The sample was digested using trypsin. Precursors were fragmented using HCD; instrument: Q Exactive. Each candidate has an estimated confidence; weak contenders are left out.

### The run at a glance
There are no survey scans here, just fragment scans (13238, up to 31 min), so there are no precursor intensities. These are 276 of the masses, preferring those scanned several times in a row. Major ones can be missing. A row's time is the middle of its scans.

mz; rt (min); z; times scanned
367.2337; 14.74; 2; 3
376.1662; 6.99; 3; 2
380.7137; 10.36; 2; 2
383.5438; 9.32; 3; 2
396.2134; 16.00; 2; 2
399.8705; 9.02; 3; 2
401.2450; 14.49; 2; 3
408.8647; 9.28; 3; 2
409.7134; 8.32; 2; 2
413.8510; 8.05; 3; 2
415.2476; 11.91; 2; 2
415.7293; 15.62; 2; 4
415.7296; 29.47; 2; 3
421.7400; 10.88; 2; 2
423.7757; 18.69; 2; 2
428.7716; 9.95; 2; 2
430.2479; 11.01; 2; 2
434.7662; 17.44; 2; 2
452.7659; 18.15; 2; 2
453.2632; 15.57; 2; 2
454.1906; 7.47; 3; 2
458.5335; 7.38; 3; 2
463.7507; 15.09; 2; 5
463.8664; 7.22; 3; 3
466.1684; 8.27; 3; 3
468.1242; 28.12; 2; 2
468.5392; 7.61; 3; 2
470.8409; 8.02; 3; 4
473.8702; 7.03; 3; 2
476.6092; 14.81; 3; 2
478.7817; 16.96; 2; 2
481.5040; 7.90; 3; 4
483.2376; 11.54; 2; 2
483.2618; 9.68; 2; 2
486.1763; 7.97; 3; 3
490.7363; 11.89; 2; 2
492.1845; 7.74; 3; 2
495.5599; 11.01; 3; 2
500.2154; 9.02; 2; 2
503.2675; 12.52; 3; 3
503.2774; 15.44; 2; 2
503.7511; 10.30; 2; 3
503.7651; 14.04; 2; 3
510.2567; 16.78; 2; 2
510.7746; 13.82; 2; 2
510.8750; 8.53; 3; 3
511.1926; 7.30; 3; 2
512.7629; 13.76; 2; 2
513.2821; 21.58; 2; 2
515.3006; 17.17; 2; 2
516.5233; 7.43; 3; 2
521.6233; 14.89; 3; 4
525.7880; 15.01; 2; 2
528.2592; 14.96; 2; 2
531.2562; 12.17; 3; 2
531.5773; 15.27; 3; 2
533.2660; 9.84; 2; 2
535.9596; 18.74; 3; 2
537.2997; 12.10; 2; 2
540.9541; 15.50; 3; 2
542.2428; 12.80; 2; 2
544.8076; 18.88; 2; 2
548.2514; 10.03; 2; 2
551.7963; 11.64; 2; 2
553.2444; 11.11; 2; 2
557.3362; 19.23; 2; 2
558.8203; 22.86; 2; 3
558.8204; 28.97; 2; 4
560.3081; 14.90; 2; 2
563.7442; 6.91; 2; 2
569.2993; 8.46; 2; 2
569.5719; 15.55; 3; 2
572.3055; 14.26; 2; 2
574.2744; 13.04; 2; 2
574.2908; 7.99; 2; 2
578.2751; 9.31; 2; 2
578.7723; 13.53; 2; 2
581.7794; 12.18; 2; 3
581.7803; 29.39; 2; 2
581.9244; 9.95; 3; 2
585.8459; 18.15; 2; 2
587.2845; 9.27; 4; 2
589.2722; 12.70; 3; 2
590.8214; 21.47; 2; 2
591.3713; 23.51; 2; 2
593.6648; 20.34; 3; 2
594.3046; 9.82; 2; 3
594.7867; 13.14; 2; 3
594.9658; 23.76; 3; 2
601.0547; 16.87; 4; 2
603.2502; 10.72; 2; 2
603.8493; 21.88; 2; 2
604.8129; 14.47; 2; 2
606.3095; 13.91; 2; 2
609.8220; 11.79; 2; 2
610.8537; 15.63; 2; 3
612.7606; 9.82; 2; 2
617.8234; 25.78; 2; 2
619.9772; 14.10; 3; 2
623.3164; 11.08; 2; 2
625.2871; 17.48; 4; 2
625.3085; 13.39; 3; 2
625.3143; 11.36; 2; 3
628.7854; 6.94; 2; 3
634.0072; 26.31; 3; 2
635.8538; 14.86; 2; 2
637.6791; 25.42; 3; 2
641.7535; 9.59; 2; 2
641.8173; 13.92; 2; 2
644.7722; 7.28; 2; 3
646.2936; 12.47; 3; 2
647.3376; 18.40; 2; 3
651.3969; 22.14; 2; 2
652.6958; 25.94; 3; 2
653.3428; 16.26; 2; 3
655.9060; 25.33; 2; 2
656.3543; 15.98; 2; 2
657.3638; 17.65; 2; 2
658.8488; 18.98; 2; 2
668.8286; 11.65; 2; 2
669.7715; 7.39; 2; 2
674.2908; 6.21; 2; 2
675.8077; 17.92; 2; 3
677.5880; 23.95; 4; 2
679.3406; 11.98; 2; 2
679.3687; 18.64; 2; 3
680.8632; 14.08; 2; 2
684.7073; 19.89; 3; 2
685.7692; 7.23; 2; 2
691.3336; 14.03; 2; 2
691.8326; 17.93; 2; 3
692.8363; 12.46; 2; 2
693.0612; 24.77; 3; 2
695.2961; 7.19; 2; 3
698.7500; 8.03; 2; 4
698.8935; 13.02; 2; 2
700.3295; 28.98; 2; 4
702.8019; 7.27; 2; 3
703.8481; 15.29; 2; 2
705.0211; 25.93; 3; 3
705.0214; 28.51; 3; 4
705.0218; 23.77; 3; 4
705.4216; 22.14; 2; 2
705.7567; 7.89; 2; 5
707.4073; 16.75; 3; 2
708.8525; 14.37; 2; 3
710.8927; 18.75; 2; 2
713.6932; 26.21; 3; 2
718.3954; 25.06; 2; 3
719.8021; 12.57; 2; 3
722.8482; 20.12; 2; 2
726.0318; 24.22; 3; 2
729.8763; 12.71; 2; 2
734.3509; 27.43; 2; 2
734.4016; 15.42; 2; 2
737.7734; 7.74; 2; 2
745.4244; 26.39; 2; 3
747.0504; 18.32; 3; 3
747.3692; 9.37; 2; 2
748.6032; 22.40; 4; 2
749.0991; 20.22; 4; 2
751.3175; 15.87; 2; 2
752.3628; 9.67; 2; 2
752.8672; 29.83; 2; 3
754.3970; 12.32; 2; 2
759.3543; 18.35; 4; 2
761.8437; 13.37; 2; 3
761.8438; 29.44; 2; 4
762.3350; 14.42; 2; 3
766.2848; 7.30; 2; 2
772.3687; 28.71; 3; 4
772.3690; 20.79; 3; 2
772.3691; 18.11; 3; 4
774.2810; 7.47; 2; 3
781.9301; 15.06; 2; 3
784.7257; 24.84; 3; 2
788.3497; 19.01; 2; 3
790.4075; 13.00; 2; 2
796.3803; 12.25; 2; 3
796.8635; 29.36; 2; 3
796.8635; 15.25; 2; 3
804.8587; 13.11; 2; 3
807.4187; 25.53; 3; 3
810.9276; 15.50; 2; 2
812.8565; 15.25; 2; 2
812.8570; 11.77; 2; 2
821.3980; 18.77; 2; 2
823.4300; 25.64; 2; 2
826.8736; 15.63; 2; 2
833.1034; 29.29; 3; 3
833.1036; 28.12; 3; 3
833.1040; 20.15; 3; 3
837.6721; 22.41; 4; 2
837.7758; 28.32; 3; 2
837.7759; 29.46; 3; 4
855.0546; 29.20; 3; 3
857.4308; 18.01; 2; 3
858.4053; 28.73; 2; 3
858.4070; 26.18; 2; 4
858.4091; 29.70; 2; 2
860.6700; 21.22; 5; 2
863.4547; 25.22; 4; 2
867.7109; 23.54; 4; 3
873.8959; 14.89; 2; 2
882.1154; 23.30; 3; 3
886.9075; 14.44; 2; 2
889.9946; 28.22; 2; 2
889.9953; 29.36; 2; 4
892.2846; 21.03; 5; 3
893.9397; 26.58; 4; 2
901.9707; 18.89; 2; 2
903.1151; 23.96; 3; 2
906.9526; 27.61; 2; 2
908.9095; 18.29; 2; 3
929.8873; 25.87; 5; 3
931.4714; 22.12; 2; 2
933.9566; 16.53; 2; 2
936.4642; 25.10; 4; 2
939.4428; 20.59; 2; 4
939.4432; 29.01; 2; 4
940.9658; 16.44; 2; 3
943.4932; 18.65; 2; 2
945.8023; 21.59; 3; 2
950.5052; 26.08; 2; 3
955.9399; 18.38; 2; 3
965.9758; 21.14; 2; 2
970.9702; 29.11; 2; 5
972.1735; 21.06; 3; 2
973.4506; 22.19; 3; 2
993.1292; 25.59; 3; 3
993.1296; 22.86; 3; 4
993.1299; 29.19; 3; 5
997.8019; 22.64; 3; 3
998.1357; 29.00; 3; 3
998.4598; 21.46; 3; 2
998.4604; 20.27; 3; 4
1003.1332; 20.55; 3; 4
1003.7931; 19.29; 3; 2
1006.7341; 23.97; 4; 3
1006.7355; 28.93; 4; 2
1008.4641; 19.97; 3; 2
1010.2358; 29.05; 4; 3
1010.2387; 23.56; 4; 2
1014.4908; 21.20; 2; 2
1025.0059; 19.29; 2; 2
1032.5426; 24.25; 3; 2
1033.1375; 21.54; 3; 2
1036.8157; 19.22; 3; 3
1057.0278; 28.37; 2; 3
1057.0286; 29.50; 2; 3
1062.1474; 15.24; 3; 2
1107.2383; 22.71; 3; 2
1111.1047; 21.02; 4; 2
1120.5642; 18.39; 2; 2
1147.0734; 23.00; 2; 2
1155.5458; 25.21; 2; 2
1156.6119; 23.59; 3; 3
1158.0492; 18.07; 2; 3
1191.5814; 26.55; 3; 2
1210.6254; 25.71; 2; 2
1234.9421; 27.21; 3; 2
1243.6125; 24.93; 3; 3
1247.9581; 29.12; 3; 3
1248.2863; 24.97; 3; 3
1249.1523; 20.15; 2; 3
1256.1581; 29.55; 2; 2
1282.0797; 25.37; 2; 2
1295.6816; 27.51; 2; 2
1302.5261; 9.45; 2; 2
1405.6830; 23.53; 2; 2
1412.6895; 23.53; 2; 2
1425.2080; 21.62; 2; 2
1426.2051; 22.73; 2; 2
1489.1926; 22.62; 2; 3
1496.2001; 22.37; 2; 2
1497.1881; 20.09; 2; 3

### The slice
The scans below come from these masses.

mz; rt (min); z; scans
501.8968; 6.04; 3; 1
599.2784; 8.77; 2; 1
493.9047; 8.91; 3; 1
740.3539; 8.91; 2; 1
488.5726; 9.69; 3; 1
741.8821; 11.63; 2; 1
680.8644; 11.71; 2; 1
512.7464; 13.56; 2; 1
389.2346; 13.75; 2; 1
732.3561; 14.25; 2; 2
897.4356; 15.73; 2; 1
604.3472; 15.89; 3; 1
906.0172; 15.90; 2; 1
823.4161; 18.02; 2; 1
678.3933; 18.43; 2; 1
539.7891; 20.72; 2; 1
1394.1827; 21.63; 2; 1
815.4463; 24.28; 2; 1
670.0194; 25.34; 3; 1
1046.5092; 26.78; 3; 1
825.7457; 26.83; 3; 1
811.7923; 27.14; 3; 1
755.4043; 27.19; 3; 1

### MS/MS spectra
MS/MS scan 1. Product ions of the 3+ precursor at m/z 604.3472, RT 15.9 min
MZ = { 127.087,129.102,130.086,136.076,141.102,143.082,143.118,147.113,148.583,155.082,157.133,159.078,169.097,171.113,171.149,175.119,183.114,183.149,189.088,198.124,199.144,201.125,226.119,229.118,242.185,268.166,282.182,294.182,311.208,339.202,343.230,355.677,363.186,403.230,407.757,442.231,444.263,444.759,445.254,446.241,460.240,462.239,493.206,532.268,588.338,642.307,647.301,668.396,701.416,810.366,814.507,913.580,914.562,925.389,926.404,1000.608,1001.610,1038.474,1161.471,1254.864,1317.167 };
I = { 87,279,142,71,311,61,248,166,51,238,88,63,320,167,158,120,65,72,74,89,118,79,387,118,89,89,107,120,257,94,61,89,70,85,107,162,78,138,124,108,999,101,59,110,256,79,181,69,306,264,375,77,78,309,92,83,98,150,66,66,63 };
Possible identities:
1. LGPALSTGNSVILKPSEK	0.99
Explained peaks: 129.102 -> y(1)-H2O | 130.086 -> y(1)-NH3 | 143.118 -> a(2) | 147.113 -> y(1) | 171.113 -> b(2) | 226.119 -> int. GPA | 268.166 -> b(3) | 282.182 -> int. PAL | 311.208 -> a(4) | 339.202 -> b(4) | 363.186 -> y(3) | 407.757 -> y(7) 2+ | 442.231 -> y(4)-H2O | 460.240 -> y(4) | 588.338 -> y(5) | 701.416 -> y(6) | 814.507 -> y(7) | 913.580 -> y(8) | 1000.608 -> y(9) | 1001.610 -> y(9) isotope

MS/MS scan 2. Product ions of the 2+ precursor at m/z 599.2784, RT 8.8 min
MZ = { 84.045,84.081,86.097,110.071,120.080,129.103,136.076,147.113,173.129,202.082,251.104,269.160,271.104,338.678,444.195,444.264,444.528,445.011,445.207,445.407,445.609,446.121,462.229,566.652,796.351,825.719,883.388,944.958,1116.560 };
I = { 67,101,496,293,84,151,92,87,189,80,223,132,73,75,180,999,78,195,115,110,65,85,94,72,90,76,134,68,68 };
Possible identities:
1. GGSISGGGYGSGGGK	0.90
Explained peaks: 84.081 -> imm K-NH3 | 86.097 -> imm L/I | 129.103 -> y(1)-H2O | 136.076 -> imm Y | 147.113 -> y(1) | 202.082 -> b(3) | 445.207 -> y(6)-NH3 | 462.229 -> y(6) | 796.351 -> y(10) | 883.388 -> y(11)

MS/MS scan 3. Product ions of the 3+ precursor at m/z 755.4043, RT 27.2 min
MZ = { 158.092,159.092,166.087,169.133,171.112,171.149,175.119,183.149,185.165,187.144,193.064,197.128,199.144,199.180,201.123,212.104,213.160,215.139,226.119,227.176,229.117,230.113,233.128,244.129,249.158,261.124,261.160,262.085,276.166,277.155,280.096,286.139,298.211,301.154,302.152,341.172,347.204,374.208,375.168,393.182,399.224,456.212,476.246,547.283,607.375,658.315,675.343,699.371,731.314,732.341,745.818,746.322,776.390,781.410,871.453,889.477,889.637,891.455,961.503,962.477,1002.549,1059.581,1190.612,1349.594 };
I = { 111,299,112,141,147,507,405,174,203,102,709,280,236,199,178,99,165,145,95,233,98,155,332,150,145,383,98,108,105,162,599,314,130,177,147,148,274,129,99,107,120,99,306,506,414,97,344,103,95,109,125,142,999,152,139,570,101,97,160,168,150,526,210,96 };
Possible identities:
1. VVTDNGIVYLMGLLTQAEATR	0.99
Explained peaks: 158.092 -> y(1)-NH3 | 171.112 -> int. GI | 171.149 -> a(2) | 175.119 -> y(1) | 185.165 -> int. IV-CO | 187.144 -> int. LT-CO | 197.128 -> int. LT-H2O | 199.144 -> b(2) | 199.180 -> int. LL-CO | 201.123 -> int. VT | 213.160 -> int. IV | 215.139 -> int. LT | 227.176 -> int. LL | 230.113 -> y(4)-NH3 2+ | 249.158 -> int. YL-CO | 276.166 -> y(2) | 277.155 -> int. YL | 302.152 -> int. LMG | 347.204 -> y(3) | 476.246 -> y(4) | 547.283 -> y(5) | 658.315 -> y(6)-NH3 | 675.343 -> y(6) | 699.371 -> b(7) | 776.390 -> y(7) | 781.410 -> b(8)-NH3 | 871.453 -> y(8)-H2O | 889.477 -> y(8) | 961.503 -> b(9) | 1002.549 -> y(9) | 1059.581 -> y(10) | 1190.612 -> y(11)

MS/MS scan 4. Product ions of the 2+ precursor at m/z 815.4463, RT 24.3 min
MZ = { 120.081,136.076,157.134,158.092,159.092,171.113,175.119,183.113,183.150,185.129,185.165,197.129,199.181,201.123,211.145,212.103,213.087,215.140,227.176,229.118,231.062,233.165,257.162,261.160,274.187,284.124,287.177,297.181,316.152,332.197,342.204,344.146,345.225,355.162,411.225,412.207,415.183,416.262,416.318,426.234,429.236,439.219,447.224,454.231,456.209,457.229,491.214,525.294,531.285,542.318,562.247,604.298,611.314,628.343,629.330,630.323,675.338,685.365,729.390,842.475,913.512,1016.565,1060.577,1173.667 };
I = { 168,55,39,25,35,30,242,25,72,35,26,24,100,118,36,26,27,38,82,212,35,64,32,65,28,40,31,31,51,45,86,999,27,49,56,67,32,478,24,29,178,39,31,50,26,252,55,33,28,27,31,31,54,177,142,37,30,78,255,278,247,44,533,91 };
Possible identities:
1. IDDLIFAITPDAAVR	0.99
Explained peaks: 120.081 -> imm F | 157.134 -> int. AI-CO | 158.092 -> y(1)-NH3 | 171.113 -> int. AV | 175.119 -> y(1) | 185.129 -> int. AI | 197.129 -> int. IT-H2O | 199.181 -> int. LI-CO | 201.123 -> a(2) | 213.087 -> int. PD | 215.140 -> int. IT | 227.176 -> int. LI | 229.118 -> b(2) | 231.062 -> int. DD | 233.165 -> int. IF-CO | 257.162 -> y(2)-NH3 | 261.160 -> int. IF | 274.187 -> y(2) | 284.124 -> int. PDA | 316.152 -> a(3) | 332.197 -> int. IFA | 342.204 -> int. DLI | 344.146 -> b(3) | 345.225 -> y(3) | 355.162 -> int. PDAA | 416.262 -> y(4) | 429.236 -> a(4) | 439.219 -> b(4)-H2O | 454.231 -> int. PDAAV | 457.229 -> b(4) | 531.285 -> y(5) | 611.314 -> y(6)-NH3 | 628.343 -> y(6) | 729.390 -> y(7) | 842.475 -> y(8) | 913.512 -> y(9) | 1060.577 -> y(10) | 1173.667 -> y(11)

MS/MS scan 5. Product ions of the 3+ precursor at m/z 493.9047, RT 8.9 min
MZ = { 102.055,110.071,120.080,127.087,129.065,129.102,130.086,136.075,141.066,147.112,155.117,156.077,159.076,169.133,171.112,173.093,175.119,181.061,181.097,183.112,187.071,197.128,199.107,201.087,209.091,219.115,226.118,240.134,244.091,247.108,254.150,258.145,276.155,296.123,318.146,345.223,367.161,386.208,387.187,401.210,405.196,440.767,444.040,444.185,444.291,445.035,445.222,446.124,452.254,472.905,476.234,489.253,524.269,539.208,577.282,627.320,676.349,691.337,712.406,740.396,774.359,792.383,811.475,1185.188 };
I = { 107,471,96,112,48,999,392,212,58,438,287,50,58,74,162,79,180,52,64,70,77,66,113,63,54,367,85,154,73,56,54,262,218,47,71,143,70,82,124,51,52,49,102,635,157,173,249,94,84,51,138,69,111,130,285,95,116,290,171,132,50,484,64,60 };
Possible identities:
1. M[Oxidation]VADAGDKVTAEEK	0.99
Explained peaks: 102.055 -> imm E | 129.102 -> y(1)-H2O | 130.086 -> y(1)-NH3 | 147.112 -> y(1) | 183.112 -> b(2)-CH4SO | 219.115 -> a(2) | 244.091 -> int. DAG | 247.108 -> b(2) | 254.150 -> b(3)-CH4SO | 258.145 -> y(2)-H2O | 276.155 -> y(2) | 318.146 -> b(3) | 387.187 -> y(3)-H2O | 405.196 -> y(3) | 476.234 -> y(4) | 524.269 -> y(10) 2+ | 577.282 -> y(5) | 676.349 -> y(6)

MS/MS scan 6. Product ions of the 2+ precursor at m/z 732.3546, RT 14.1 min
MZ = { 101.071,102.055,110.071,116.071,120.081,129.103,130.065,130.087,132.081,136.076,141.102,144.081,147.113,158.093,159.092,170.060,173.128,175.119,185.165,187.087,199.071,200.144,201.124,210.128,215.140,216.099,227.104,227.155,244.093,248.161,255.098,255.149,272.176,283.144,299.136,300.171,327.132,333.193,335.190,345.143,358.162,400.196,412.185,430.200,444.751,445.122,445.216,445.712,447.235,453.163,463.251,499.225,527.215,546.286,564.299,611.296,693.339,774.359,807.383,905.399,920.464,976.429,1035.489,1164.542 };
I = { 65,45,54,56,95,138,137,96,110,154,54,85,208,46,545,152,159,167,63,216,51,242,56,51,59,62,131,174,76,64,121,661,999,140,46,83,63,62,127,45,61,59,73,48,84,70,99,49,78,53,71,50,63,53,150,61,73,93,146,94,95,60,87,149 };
Possible identities:
1. WIEDNGFE[Methyl]RQR	0.20
2. WIEDNGFER[Methyl]QR	0.20
Localization is not certain.
Explained peaks, taking the likeliest candidate: 101.071 -> imm Q | 102.055 -> imm E | 120.081 -> imm F | 158.093 -> y(1)-NH3 | 159.092 -> imm W | 175.119 -> y(1) | 272.176 -> a(2) | 300.171 -> b(2) | 358.162 -> int. IED | 447.235 -> int. FE[Methyl]R | 920.464 -> y(7) | 1035.489 -> y(8) | 1164.542 -> y(9)

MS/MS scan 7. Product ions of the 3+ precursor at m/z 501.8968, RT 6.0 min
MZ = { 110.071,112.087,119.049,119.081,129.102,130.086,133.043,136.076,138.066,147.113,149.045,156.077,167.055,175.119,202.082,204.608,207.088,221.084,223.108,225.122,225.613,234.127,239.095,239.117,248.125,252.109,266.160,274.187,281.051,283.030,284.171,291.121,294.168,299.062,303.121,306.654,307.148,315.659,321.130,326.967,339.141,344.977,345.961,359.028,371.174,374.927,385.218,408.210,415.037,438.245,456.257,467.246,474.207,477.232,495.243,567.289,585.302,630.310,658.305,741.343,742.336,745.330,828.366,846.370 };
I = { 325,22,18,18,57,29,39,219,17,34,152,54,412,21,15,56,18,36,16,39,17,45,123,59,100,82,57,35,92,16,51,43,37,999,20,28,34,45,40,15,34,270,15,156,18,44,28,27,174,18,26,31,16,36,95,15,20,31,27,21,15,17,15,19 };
Possible identities:
1. RHNSYTC[Carbamidomethyl]EATHK	0.99
Explained peaks: 110.071 -> imm H | 112.087 -> imm R-NH3 | 129.102 -> y(1)-H2O | 130.086 -> y(1)-NH3 | 133.043 -> imm C(cam) | 136.076 -> imm Y | 147.113 -> y(1) | 204.608 -> b(3) 2+ | 239.117 -> b(4)-H2O 2+ | 248.125 -> b(4) 2+ | 266.160 -> y(2)-H2O | 284.171 -> y(2) | 294.168 -> b(2) | 321.130 -> int. HNS-H2O | 339.141 -> int. HNS | 371.174 -> b(6)-H2O 2+ | 385.218 -> y(3) | 408.210 -> b(3) | 438.245 -> y(4)-H2O | 456.257 -> y(4) | 467.246 -> a(4) | 477.232 -> b(4)-H2O | 495.243 -> b(4) | 567.289 -> y(5)-H2O | 585.302 -> y(5) | 630.310 -> a(5) | 658.305 -> b(5) | 741.343 -> b(6)-H2O | 745.330 -> y(6) | 828.366 -> y(7)-H2O | 846.370 -> y(7)

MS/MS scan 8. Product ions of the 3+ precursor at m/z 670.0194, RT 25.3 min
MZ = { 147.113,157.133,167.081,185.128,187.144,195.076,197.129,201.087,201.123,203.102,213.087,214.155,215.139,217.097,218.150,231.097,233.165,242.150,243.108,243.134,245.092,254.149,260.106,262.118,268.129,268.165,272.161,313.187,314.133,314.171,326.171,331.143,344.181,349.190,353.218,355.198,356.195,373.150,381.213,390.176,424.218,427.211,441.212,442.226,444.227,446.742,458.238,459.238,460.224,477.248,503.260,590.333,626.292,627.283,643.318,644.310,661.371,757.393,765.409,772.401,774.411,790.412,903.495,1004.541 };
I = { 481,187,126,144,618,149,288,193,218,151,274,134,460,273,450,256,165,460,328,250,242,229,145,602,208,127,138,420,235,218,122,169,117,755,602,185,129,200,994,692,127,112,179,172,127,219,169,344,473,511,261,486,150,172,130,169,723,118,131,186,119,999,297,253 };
Possible identities:
1. FNQIGTLTETLEAIQMAK	0.99
Explained peaks: 147.113 -> y(1) | 157.133 -> int. AI-CO | 185.128 -> int. AI | 187.144 -> int. TL-CO | 197.129 -> int. TL-H2O | 201.087 -> int. EA | 201.123 -> y(2)-NH3 | 203.102 -> int. TE-CO | 213.087 -> int. TE-H2O | 214.155 -> int. QI-CO | 215.139 -> int. TL | 218.150 -> y(2) | 231.097 -> int. TE | 242.150 -> int. QI | 243.108 -> int. NQ | 243.134 -> int. LE | 245.092 -> b(2)-NH3 | 254.149 -> int. IGT-H2O | 260.106 -> int. QM | 262.118 -> b(2) | 272.161 -> int. IGT | 313.187 -> int. AIQ | 314.171 -> int. LEA | 326.171 -> int. LTE-H2O | 331.143 -> int. QMA | 344.181 -> int. LTE | 349.190 -> y(3) | 356.195 -> int. NQI | 373.150 -> b(3)-NH3 | 390.176 -> b(3) | 442.226 -> int. EAIQ | 444.227 -> int. AIQM | 459.238 -> y(4)-H2O | 460.224 -> y(4)-NH3 | 477.248 -> y(4) | 503.260 -> b(4) | 590.333 -> y(5) | 643.318 -> b(6)-H2O | 661.371 -> y(6) | 757.393 -> b(7)-NH3 | 772.401 -> y(7)-H2O | 774.411 -> b(7) | 790.412 -> y(7) | 903.495 -> y(8) | 1004.541 -> y(9)

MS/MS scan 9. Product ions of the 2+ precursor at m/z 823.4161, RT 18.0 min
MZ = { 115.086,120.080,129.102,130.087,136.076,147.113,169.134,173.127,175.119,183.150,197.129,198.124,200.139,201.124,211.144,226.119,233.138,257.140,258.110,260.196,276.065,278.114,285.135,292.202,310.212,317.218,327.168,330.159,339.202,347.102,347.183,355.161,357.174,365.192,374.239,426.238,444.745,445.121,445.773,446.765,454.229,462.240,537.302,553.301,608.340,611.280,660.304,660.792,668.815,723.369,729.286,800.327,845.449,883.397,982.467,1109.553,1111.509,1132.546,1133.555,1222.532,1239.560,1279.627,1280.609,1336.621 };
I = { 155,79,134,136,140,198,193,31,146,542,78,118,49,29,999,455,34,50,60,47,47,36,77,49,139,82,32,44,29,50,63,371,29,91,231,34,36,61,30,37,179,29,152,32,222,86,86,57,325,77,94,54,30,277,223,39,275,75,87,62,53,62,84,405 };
Possible identities:
1. LPVPQEVC[Carbamidomethyl]DAYGGIK	0.99
Explained peaks: 129.102 -> y(1)-H2O | 130.087 -> y(1)-NH3 | 136.076 -> imm Y | 147.113 -> y(1) | 169.134 -> int. PV-CO | 183.150 -> a(2) | 197.129 -> int. PV | 198.124 -> int. PQ-CO | 211.144 -> b(2) | 226.119 -> int. PQ | 258.110 -> int. QE | 260.196 -> y(2) | 276.065 -> int. C[Carbamidomethyl]D | 278.114 -> int. YGG | 292.202 -> b(3)-H2O | 310.212 -> b(3) | 317.218 -> y(3) | 347.102 -> int. C[Carbamidomethyl]DA | 355.161 -> int. PQE | 357.174 -> int. QEV | 374.239 -> y(4) | 454.229 -> int. VPQE | 537.302 -> y(5) | 608.340 -> y(6) | 611.280 -> y(11)-H2O 2+ | 660.304 -> y(12)-NH3 2+ | 668.815 -> y(12) 2+ | 723.369 -> y(7) | 729.286 -> int. PQEVC[Carbamidomethyl]D | 883.397 -> y(8) | 982.467 -> y(9) | 1111.509 -> y(10) | 1222.532 -> y(11)-NH3 | 1239.560 -> y(11) | 1336.621 -> y(12)

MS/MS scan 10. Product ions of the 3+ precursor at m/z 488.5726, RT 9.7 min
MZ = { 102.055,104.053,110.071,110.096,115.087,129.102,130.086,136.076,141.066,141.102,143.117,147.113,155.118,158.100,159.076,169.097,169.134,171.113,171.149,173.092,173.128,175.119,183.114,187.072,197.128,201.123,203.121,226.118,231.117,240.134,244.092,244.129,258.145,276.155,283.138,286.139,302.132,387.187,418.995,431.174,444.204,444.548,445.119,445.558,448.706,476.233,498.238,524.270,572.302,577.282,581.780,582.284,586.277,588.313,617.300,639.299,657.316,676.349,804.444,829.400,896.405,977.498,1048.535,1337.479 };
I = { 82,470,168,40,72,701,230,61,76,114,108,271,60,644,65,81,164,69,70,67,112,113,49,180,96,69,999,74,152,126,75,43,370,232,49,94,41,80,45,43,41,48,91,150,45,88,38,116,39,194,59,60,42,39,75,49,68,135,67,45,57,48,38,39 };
Relative to scan 5, this peptide measures about 16.00 Da lighter. Shared peaks include that scan's y(1), y(2), y(4), y(5), y(6) and y(10) 2+. Shifted by that mass: scan 5's b(2) to 231.117.
Possible identities:
1. MVADAGDKVTAEEK	0.99
Explained peaks: 102.055 -> imm E | 104.053 -> imm M | 129.102 -> y(1)-H2O | 130.086 -> y(1)-NH3 | 143.117 -> int. VA-CO | 147.113 -> y(1) | 159.076 -> int. AD-CO | 171.113 -> int. VA | 173.092 -> int. TA | 173.128 -> int. VT-CO | 183.114 -> int. VT-H2O | 187.072 -> int. AD | 201.123 -> int. VT | 203.121 -> a(2) | 231.117 -> b(2) | 244.092 -> int. DAG | 244.129 -> int. DK | 258.145 -> y(2)-H2O | 276.155 -> y(2) | 286.139 -> int. VAD | 302.132 -> int. TAE | 387.187 -> y(3)-H2O | 431.174 -> int. TAEE | 476.233 -> y(4) | 524.270 -> y(10) 2+ | 577.282 -> y(5) | 581.780 -> y(11) 2+ | 582.284 -> y(11) 2+ isotope | 617.300 -> y(12) 2+ | 676.349 -> y(6) | 804.444 -> y(7)

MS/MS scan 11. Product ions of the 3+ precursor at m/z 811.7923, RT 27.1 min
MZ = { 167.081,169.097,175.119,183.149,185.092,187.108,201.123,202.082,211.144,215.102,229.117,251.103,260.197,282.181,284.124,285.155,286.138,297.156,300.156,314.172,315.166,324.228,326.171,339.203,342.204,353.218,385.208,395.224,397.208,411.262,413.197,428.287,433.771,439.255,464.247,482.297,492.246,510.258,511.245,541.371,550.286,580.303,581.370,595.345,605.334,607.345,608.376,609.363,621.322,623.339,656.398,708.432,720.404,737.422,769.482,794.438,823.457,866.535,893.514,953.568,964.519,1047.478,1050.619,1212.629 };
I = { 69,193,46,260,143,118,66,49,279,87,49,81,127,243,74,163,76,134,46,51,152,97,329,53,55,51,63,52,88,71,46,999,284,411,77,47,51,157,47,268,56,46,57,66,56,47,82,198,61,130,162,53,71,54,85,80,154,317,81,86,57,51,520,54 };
Possible identities:
1. GVQPLLDAVVDYLPSPLDIPAIK	0.99
Explained peaks: 260.197 -> y(2) | 282.181 -> int. IPA | 285.155 -> b(3) | 286.138 -> int. DAV | 300.156 -> int. LDA | 314.172 -> int. VVD | 324.228 -> int. PLL | 326.171 -> int. PLD | 339.203 -> int. QPL | 342.204 -> int. LLD | 385.208 -> int. DAVV | 397.208 -> int. DIPA | 411.262 -> y(4)-NH3 | 428.287 -> y(4) | 433.771 -> y(8) 2+ | 439.255 -> int. PLLD | 510.258 -> int. PSPLD | 541.371 -> y(5) | 607.345 -> int. PLDIPA | 608.376 -> b(6) | 609.363 -> int. PLLDAV | 623.339 -> int. PSPLDI | 656.398 -> y(6) | 769.482 -> y(7) | 794.438 -> b(8) | 866.535 -> y(8) | 893.514 -> b(9) | 953.568 -> y(9) | 1050.619 -> y(10)

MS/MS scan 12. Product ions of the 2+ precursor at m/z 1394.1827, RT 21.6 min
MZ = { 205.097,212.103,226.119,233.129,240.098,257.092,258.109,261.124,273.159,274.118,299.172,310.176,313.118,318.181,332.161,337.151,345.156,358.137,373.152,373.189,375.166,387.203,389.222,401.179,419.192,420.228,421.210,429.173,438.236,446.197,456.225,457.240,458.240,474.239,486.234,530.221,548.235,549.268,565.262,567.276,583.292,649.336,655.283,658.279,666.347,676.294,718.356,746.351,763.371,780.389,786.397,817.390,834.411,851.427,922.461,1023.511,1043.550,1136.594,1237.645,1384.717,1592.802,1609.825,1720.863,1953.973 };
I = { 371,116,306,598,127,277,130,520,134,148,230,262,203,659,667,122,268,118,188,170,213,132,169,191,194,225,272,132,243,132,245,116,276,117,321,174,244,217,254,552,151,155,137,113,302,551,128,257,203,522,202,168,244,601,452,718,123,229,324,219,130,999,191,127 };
Possible identities:
1. GFLANPYASEQPQFTITAANVEQYK	0.99
Explained peaks: 205.097 -> b(2) | 212.103 -> int. NP | 226.119 -> int. QP | 233.129 -> int. PY-CO | 240.098 -> int. EQ-H2O | 258.109 -> int. EQ | 261.124 -> int. PY | 299.172 -> int. LAN | 310.176 -> y(2) | 318.181 -> b(3) | 332.161 -> int. PYA | 373.189 -> int. PQF | 375.166 -> int. NPY | 389.222 -> b(4) | 419.192 -> int. PYAS | 421.210 -> y(3)-NH3 | 438.236 -> y(3) | 486.234 -> b(5)-NH3 | 548.235 -> int. PYASE | 549.268 -> y(4)-H2O | 567.276 -> y(4) | 583.292 -> b(6)-NH3 | 666.347 -> y(5) | 676.294 -> int. PYASEQ | 746.351 -> b(7)-NH3 | 763.371 -> b(7) | 780.389 -> y(6) | 817.390 -> b(8)-NH3 | 834.411 -> b(8) | 851.427 -> y(7) | 922.461 -> y(8) | 1023.511 -> y(9) | 1136.594 -> y(10) | 1237.645 -> y(11) | 1384.717 -> y(12) | 1592.802 -> y(14)-NH3 | 1609.825 -> y(14) | 1720.863 -> y(15)-NH3 | 1953.973 -> y(17)

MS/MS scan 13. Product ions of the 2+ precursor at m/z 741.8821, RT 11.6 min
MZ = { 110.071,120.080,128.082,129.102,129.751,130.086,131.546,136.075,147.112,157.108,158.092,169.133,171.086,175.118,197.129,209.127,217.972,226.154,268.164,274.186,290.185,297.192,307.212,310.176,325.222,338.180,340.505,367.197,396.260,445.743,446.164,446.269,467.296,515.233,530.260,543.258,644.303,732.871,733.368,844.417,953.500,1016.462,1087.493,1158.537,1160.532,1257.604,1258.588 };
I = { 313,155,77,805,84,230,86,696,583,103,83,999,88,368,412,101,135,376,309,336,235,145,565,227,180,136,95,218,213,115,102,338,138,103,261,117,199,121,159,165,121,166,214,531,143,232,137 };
Possible identities:
1. KPVAAGDSLNYGYK	0.95
Explained peaks: 129.102 -> y(1)-H2O | 130.086 -> y(1)-NH3 | 136.075 -> imm Y | 147.112 -> y(1) | 169.133 -> int. PV-CO | 197.129 -> int. PV | 209.127 -> b(2)-NH3 | 226.154 -> b(2) | 268.164 -> int. PVA | 307.212 -> b(3)-H2O | 310.176 -> y(2) | 325.222 -> b(3) | 367.197 -> y(3) | 396.260 -> b(4) | 467.296 -> b(5) | 530.260 -> y(4) | 644.303 -> y(5) | 732.871 -> p-H2O 2+ | 733.368 -> p-NH3 2+ | 844.417 -> y(7) | 953.500 -> b(10) | 1016.462 -> y(9) | 1087.493 -> y(10) | 1158.537 -> y(11) | 1257.604 -> y(12)

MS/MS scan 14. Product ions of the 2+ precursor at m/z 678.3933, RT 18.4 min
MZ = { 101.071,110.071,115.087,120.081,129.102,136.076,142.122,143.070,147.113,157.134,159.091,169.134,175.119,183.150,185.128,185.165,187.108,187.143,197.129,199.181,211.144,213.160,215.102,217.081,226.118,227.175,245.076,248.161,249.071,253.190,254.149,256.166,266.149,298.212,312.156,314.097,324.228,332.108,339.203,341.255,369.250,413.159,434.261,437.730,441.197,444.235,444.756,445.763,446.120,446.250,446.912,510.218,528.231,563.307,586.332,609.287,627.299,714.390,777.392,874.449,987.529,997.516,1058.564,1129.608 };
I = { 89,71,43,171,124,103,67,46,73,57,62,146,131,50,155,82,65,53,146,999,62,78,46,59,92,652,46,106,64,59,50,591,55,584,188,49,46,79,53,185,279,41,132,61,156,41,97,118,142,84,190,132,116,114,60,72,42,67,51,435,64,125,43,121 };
Possible identities: no reliable match

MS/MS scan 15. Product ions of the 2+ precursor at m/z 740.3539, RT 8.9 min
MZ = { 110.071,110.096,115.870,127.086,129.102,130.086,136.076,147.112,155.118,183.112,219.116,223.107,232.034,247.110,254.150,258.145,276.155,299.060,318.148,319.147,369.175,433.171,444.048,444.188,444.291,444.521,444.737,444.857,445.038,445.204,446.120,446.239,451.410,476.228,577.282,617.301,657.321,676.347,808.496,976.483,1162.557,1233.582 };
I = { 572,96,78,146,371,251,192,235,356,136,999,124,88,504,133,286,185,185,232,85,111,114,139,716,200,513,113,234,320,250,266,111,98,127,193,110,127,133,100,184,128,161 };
Same neutral mass as scan 5, at another charge and at about the same time. Shared peaks include scan 5's b(2), b(3), y(1), y(2), y(4), y(5) and y(6).
Possible identities:
1. M[Oxidation]VADAGDKVTAEEK	0.99
Explained peaks: 129.102 -> y(1)-H2O | 130.086 -> y(1)-NH3 | 147.112 -> y(1) | 183.112 -> b(2)-CH4SO | 219.116 -> a(2) | 247.110 -> b(2) | 254.150 -> b(3)-CH4SO | 258.145 -> y(2)-H2O | 276.155 -> y(2) | 318.148 -> b(3) | 369.175 -> b(4)-CH4SO | 433.171 -> b(4) | 476.228 -> y(4) | 577.282 -> y(5) | 617.301 -> y(12) 2+ | 676.347 -> y(6) | 976.483 -> y(9) | 1162.557 -> y(11) | 1233.582 -> y(12)

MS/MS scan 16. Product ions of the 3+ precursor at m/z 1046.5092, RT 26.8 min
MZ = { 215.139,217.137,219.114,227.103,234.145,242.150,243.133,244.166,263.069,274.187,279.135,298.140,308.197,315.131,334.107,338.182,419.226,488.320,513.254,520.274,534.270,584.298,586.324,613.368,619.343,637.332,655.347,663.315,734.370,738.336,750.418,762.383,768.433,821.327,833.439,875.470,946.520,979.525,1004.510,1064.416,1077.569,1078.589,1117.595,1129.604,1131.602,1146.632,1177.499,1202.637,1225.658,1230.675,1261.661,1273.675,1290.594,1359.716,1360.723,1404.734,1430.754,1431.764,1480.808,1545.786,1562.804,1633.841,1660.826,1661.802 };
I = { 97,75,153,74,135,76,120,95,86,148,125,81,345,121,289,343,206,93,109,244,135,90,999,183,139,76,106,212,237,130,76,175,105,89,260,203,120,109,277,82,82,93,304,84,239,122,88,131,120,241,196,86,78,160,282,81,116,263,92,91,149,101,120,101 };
Possible identities:
1. LEDGDYQAGDLINAEIFAAGQLVDVTGQSK	0.99
Explained peaks: 215.139 -> a(2) | 234.145 -> y(2) | 243.133 -> b(2) | 315.131 -> int. NAE | 419.226 -> y(4) | 520.274 -> y(5) | 619.343 -> y(6) | 734.370 -> y(7) | 821.327 -> b(7) | 833.439 -> y(8) | 946.520 -> y(9) | 1064.416 -> b(10) | 1131.602 -> y(11) | 1177.499 -> b(11) | 1202.637 -> y(12) | 1273.675 -> y(13) | 1290.594 -> b(12)

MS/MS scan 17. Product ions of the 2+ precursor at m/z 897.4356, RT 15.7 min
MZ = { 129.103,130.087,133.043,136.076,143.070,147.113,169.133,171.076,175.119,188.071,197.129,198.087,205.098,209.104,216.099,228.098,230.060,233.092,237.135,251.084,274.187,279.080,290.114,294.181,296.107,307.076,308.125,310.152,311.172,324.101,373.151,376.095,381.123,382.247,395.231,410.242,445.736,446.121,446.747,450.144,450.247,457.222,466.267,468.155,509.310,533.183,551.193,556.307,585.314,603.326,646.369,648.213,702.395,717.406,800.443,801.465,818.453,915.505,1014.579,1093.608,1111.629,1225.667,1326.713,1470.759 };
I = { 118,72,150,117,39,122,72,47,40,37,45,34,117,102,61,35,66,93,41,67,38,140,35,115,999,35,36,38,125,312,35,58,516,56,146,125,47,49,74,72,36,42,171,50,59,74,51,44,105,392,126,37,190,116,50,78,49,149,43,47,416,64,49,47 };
Possible identities:
1. C[Carbamidomethyl]YGSTNPVNVVHATFK	0.99
Explained peaks: 129.103 -> y(1)-H2O | 130.087 -> y(1)-NH3 | 133.043 -> a(1) | 136.076 -> imm Y | 147.113 -> y(1) | 169.133 -> int. PV-CO | 197.129 -> int. PV | 198.087 -> int. TN-H2O | 209.104 -> int. HA | 216.099 -> int. TN | 237.135 -> int. VH | 290.114 -> int. YGS-H2O | 294.181 -> y(2) | 296.107 -> a(2) | 308.125 -> int. YGS | 310.152 -> int. HAT | 311.172 -> int. NPV | 324.101 -> b(2) | 381.123 -> b(3) | 395.231 -> y(3) | 410.242 -> int. PVNV | 450.144 -> b(4)-H2O | 450.247 -> int. NVVH | 457.222 -> int. HATF | 466.267 -> y(4) | 468.155 -> b(4) | 509.310 -> int. PVNVV | 551.193 -> b(5)-H2O | 585.314 -> y(5)-H2O | 603.326 -> y(5) | 646.369 -> int. PVNVVH | 702.395 -> y(6) | 801.465 -> y(7) | 915.505 -> y(8) | 1014.579 -> y(9) | 1093.608 -> y(10)-H2O | 1111.629 -> y(10) | 1225.667 -> y(11) | 1326.713 -> y(12) | 1470.759 -> y(14)

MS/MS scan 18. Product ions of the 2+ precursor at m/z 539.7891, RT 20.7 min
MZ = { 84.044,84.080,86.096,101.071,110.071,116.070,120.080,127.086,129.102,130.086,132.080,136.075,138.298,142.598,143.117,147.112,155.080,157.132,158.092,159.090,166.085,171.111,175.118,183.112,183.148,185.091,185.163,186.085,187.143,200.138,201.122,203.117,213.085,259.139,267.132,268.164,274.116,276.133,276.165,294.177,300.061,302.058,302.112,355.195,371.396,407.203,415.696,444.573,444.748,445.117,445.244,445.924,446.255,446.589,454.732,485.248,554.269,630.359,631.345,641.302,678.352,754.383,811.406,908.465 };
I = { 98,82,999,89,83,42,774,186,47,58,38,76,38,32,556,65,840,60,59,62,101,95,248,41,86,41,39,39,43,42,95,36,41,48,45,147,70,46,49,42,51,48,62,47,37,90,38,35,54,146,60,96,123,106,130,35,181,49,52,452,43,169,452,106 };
Possible identities:
1. GIPGLSFMTR	0.99
Explained peaks: 86.096 -> imm L/I | 120.080 -> imm F | 127.086 -> int. PG-CO | 143.117 -> a(2) | 155.080 -> int. PG | 158.092 -> y(1)-NH3 | 171.111 -> b(2) | 175.118 -> y(1) | 183.112 -> int. LS-H2O | 201.122 -> int. LS | 259.139 -> y(2)-NH3 | 268.164 -> b(3) | 276.165 -> y(2) | 355.195 -> int. PGLS | 407.203 -> y(3) | 454.732 -> y(8) 2+ | 554.269 -> y(4) | 641.302 -> y(5) | 754.383 -> y(6) | 811.406 -> y(7) | 908.465 -> y(8)

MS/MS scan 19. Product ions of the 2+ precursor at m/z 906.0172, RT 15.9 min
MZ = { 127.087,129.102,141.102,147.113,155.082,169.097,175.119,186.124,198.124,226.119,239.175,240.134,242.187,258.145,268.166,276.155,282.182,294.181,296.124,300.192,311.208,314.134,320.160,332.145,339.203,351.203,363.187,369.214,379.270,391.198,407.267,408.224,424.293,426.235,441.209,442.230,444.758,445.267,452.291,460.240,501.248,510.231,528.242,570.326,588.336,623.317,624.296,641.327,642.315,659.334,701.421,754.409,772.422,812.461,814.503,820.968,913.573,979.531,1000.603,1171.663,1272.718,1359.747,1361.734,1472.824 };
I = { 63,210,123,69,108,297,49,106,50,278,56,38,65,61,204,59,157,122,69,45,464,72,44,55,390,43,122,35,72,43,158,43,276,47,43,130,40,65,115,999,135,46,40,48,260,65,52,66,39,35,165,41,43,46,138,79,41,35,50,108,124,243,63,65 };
The same neutral mass as scan 1, in a different charge state and at about the same time. Shared peaks include that scan's y(1), y(3), y(4), y(5), y(6), y(7), y(8) and y(9).
Possible identities:
1. LGPALSTGNSVILKPSEK	0.99
Explained peaks: 127.087 -> int. GP-CO | 129.102 -> y(1)-H2O | 141.102 -> int. PA-CO | 147.113 -> y(1) | 155.082 -> int. GP | 169.097 -> int. PA | 226.119 -> int. GPA | 242.187 -> int. LK | 258.145 -> y(2)-H2O | 268.166 -> b(3) | 276.155 -> y(2) | 282.182 -> int. PAL | 296.124 -> int. PSE-H2O | 300.192 -> int. SVI | 311.208 -> a(4) | 314.134 -> int. PSE | 339.203 -> b(4) | 363.187 -> y(3) | 369.214 -> int. PALS | 424.293 -> a(5) | 442.230 -> y(4)-H2O | 452.291 -> b(5) | 460.240 -> y(4) | 570.326 -> y(5)-H2O | 588.336 -> y(5) | 701.421 -> y(6) | 814.503 -> y(7) | 820.968 -> y(16) 2+ | 913.573 -> y(8) | 1000.603 -> y(9) | 1171.663 -> y(11) | 1272.718 -> y(12) | 1359.747 -> y(13) | 1472.824 -> y(14)

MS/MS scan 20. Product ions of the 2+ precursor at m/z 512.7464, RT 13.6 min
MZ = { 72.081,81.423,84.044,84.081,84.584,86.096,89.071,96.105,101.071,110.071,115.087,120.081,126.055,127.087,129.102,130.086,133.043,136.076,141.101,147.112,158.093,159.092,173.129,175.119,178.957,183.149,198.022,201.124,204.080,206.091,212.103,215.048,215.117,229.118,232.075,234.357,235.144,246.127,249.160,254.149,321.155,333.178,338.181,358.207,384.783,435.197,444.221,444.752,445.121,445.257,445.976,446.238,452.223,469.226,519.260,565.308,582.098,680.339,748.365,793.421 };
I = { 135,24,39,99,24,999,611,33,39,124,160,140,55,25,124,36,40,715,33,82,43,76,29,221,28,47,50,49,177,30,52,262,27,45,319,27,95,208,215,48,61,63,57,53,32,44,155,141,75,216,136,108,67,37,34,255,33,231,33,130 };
Possible identities:
1. AC[Carbamidomethyl]IDINYR	0.99
Explained peaks: 86.096 -> imm L/I | 133.043 -> imm C(cam) | 136.076 -> imm Y | 158.093 -> y(1)-NH3 | 175.119 -> y(1) | 201.124 -> int. ID-CO | 204.080 -> a(2) | 229.118 -> int. ID | 232.075 -> b(2) | 321.155 -> y(2)-NH3 | 338.181 -> y(2) | 435.197 -> y(3)-NH3 | 452.223 -> y(3) | 565.308 -> y(4) | 680.339 -> y(5) | 793.421 -> y(6)

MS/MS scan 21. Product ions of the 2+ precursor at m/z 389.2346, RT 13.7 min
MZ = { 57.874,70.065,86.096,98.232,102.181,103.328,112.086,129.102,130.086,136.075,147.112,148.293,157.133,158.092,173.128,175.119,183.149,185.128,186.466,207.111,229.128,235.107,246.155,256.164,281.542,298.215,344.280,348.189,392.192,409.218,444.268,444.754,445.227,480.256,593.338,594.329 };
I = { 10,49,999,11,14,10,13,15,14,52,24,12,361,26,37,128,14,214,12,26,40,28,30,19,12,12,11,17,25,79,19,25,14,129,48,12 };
Possible identities:
1. AILSFAR	0.80
Explained peaks: 86.096 -> imm L/I | 112.086 -> imm R-NH3 | 157.133 -> a(2) | 158.092 -> y(1)-NH3 | 175.119 -> y(1) | 185.128 -> b(2) | 207.111 -> int. SF-CO | 229.128 -> y(2)-NH3 | 235.107 -> int. SF | 246.155 -> y(2) | 298.215 -> b(3) | 348.189 -> int. LSF | 480.256 -> y(4) | 593.338 -> y(5)

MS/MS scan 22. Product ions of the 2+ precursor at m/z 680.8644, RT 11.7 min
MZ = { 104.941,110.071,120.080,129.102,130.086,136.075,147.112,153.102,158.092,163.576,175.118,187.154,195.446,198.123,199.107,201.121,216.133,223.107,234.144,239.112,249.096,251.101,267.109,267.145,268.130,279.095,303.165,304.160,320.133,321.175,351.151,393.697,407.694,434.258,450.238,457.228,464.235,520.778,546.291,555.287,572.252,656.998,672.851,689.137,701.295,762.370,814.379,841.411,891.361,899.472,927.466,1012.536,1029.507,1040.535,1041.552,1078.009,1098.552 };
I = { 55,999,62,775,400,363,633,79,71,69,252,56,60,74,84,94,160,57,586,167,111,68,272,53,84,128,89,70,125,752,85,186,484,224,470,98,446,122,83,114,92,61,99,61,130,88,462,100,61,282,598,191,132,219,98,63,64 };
Possible identities:
1. HYRDELIISSK	0.99
Explained peaks: 110.071 -> imm H | 129.102 -> y(1)-H2O | 130.086 -> y(1)-NH3 | 136.075 -> imm Y | 147.112 -> y(1) | 201.121 -> int. IS | 216.133 -> y(2)-H2O | 234.144 -> y(2) | 303.165 -> y(3)-H2O | 321.175 -> y(3) | 351.151 -> b(5) 2+ | 407.694 -> b(6) 2+ | 434.258 -> y(4) | 457.228 -> b(3) | 464.235 -> b(7) 2+ | 520.778 -> b(8) 2+ | 555.287 -> b(9)-H2O 2+ | 572.252 -> b(4) | 701.295 -> b(5) | 814.379 -> b(6) | 899.472 -> a(7) | 927.466 -> b(7) | 1040.535 -> b(8)

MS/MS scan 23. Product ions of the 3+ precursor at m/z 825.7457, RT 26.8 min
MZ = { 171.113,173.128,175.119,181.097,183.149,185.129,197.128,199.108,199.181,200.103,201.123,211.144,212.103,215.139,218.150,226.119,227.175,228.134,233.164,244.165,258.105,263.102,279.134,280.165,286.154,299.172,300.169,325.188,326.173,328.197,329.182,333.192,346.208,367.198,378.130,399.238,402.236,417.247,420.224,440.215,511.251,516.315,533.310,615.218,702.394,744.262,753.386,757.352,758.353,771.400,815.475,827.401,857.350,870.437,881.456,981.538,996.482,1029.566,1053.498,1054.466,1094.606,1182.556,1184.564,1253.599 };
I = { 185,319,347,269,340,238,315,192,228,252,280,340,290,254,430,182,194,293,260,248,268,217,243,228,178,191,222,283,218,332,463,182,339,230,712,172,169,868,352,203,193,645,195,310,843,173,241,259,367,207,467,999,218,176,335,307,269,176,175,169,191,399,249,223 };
Possible identities:
1. LTPNNC[Propionamide]DELLFDDVLWVAQAK	0.65
Explained peaks: 197.128 -> b(2)-H2O | 201.123 -> y(2)-NH3 | 215.139 -> b(2) | 218.150 -> y(2) | 299.172 -> int. VAQ | 328.197 -> y(3)-H2O | 329.182 -> y(3)-NH3 | 346.208 -> y(3) | 378.130 -> int. FDD | 399.238 -> y(4)-H2O | 417.247 -> y(4) | 516.315 -> y(5) | 615.218 -> int. PNNC[Propionamide]D | 702.394 -> y(6) | 744.262 -> int. PNNC[Propionamide]DE | 815.475 -> y(7) | 881.456 -> y(15) 2+ | 1029.566 -> y(9) | 1184.564 -> b(10)

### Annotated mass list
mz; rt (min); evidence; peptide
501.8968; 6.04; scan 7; RHNSYTC[Carbamidomethyl]EATHK
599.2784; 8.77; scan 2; GGSISGGGYGSGGGK
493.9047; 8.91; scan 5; M[Oxidation]VADAGDKVTAEEK
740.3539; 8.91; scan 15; M[Oxidation]VADAGDKVTAEEK
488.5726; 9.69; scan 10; MVADAGDKVTAEEK
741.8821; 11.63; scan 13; KPVAAGDSLNYGYK
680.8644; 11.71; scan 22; HYRDELIISSK
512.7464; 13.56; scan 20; AC[Carbamidomethyl]IDINYR
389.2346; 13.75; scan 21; AILSFAR (uncertain)
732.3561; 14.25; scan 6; WIEDNGFE[Methyl]RQR (only a guess)
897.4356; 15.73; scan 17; C[Carbamidomethyl]YGSTNPVNVVHATFK
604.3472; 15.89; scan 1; LGPALSTGNSVILKPSEK
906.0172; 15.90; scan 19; LGPALSTGNSVILKPSEK
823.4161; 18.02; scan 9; LPVPQEVC[Carbamidomethyl]DAYGGIK
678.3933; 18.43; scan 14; unlabelled
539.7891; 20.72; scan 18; GIPGLSFMTR
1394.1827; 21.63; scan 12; GFLANPYASEQPQFTITAANVEQYK
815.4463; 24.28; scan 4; IDDLIFAITPDAAVR
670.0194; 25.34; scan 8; FNQIGTLTETLEAIQMAK
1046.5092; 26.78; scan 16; LEDGDYQAGDLINAEIFAAGQLVDVTGQSK
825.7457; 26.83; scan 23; LTPNNC[Propionamide]DELLFDDVLWVAQAK (uncertain)
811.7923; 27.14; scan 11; GVQPLLDAVVDYLPSPLDIPAIK
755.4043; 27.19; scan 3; VVTDNGIVYLMGLLTQAEATR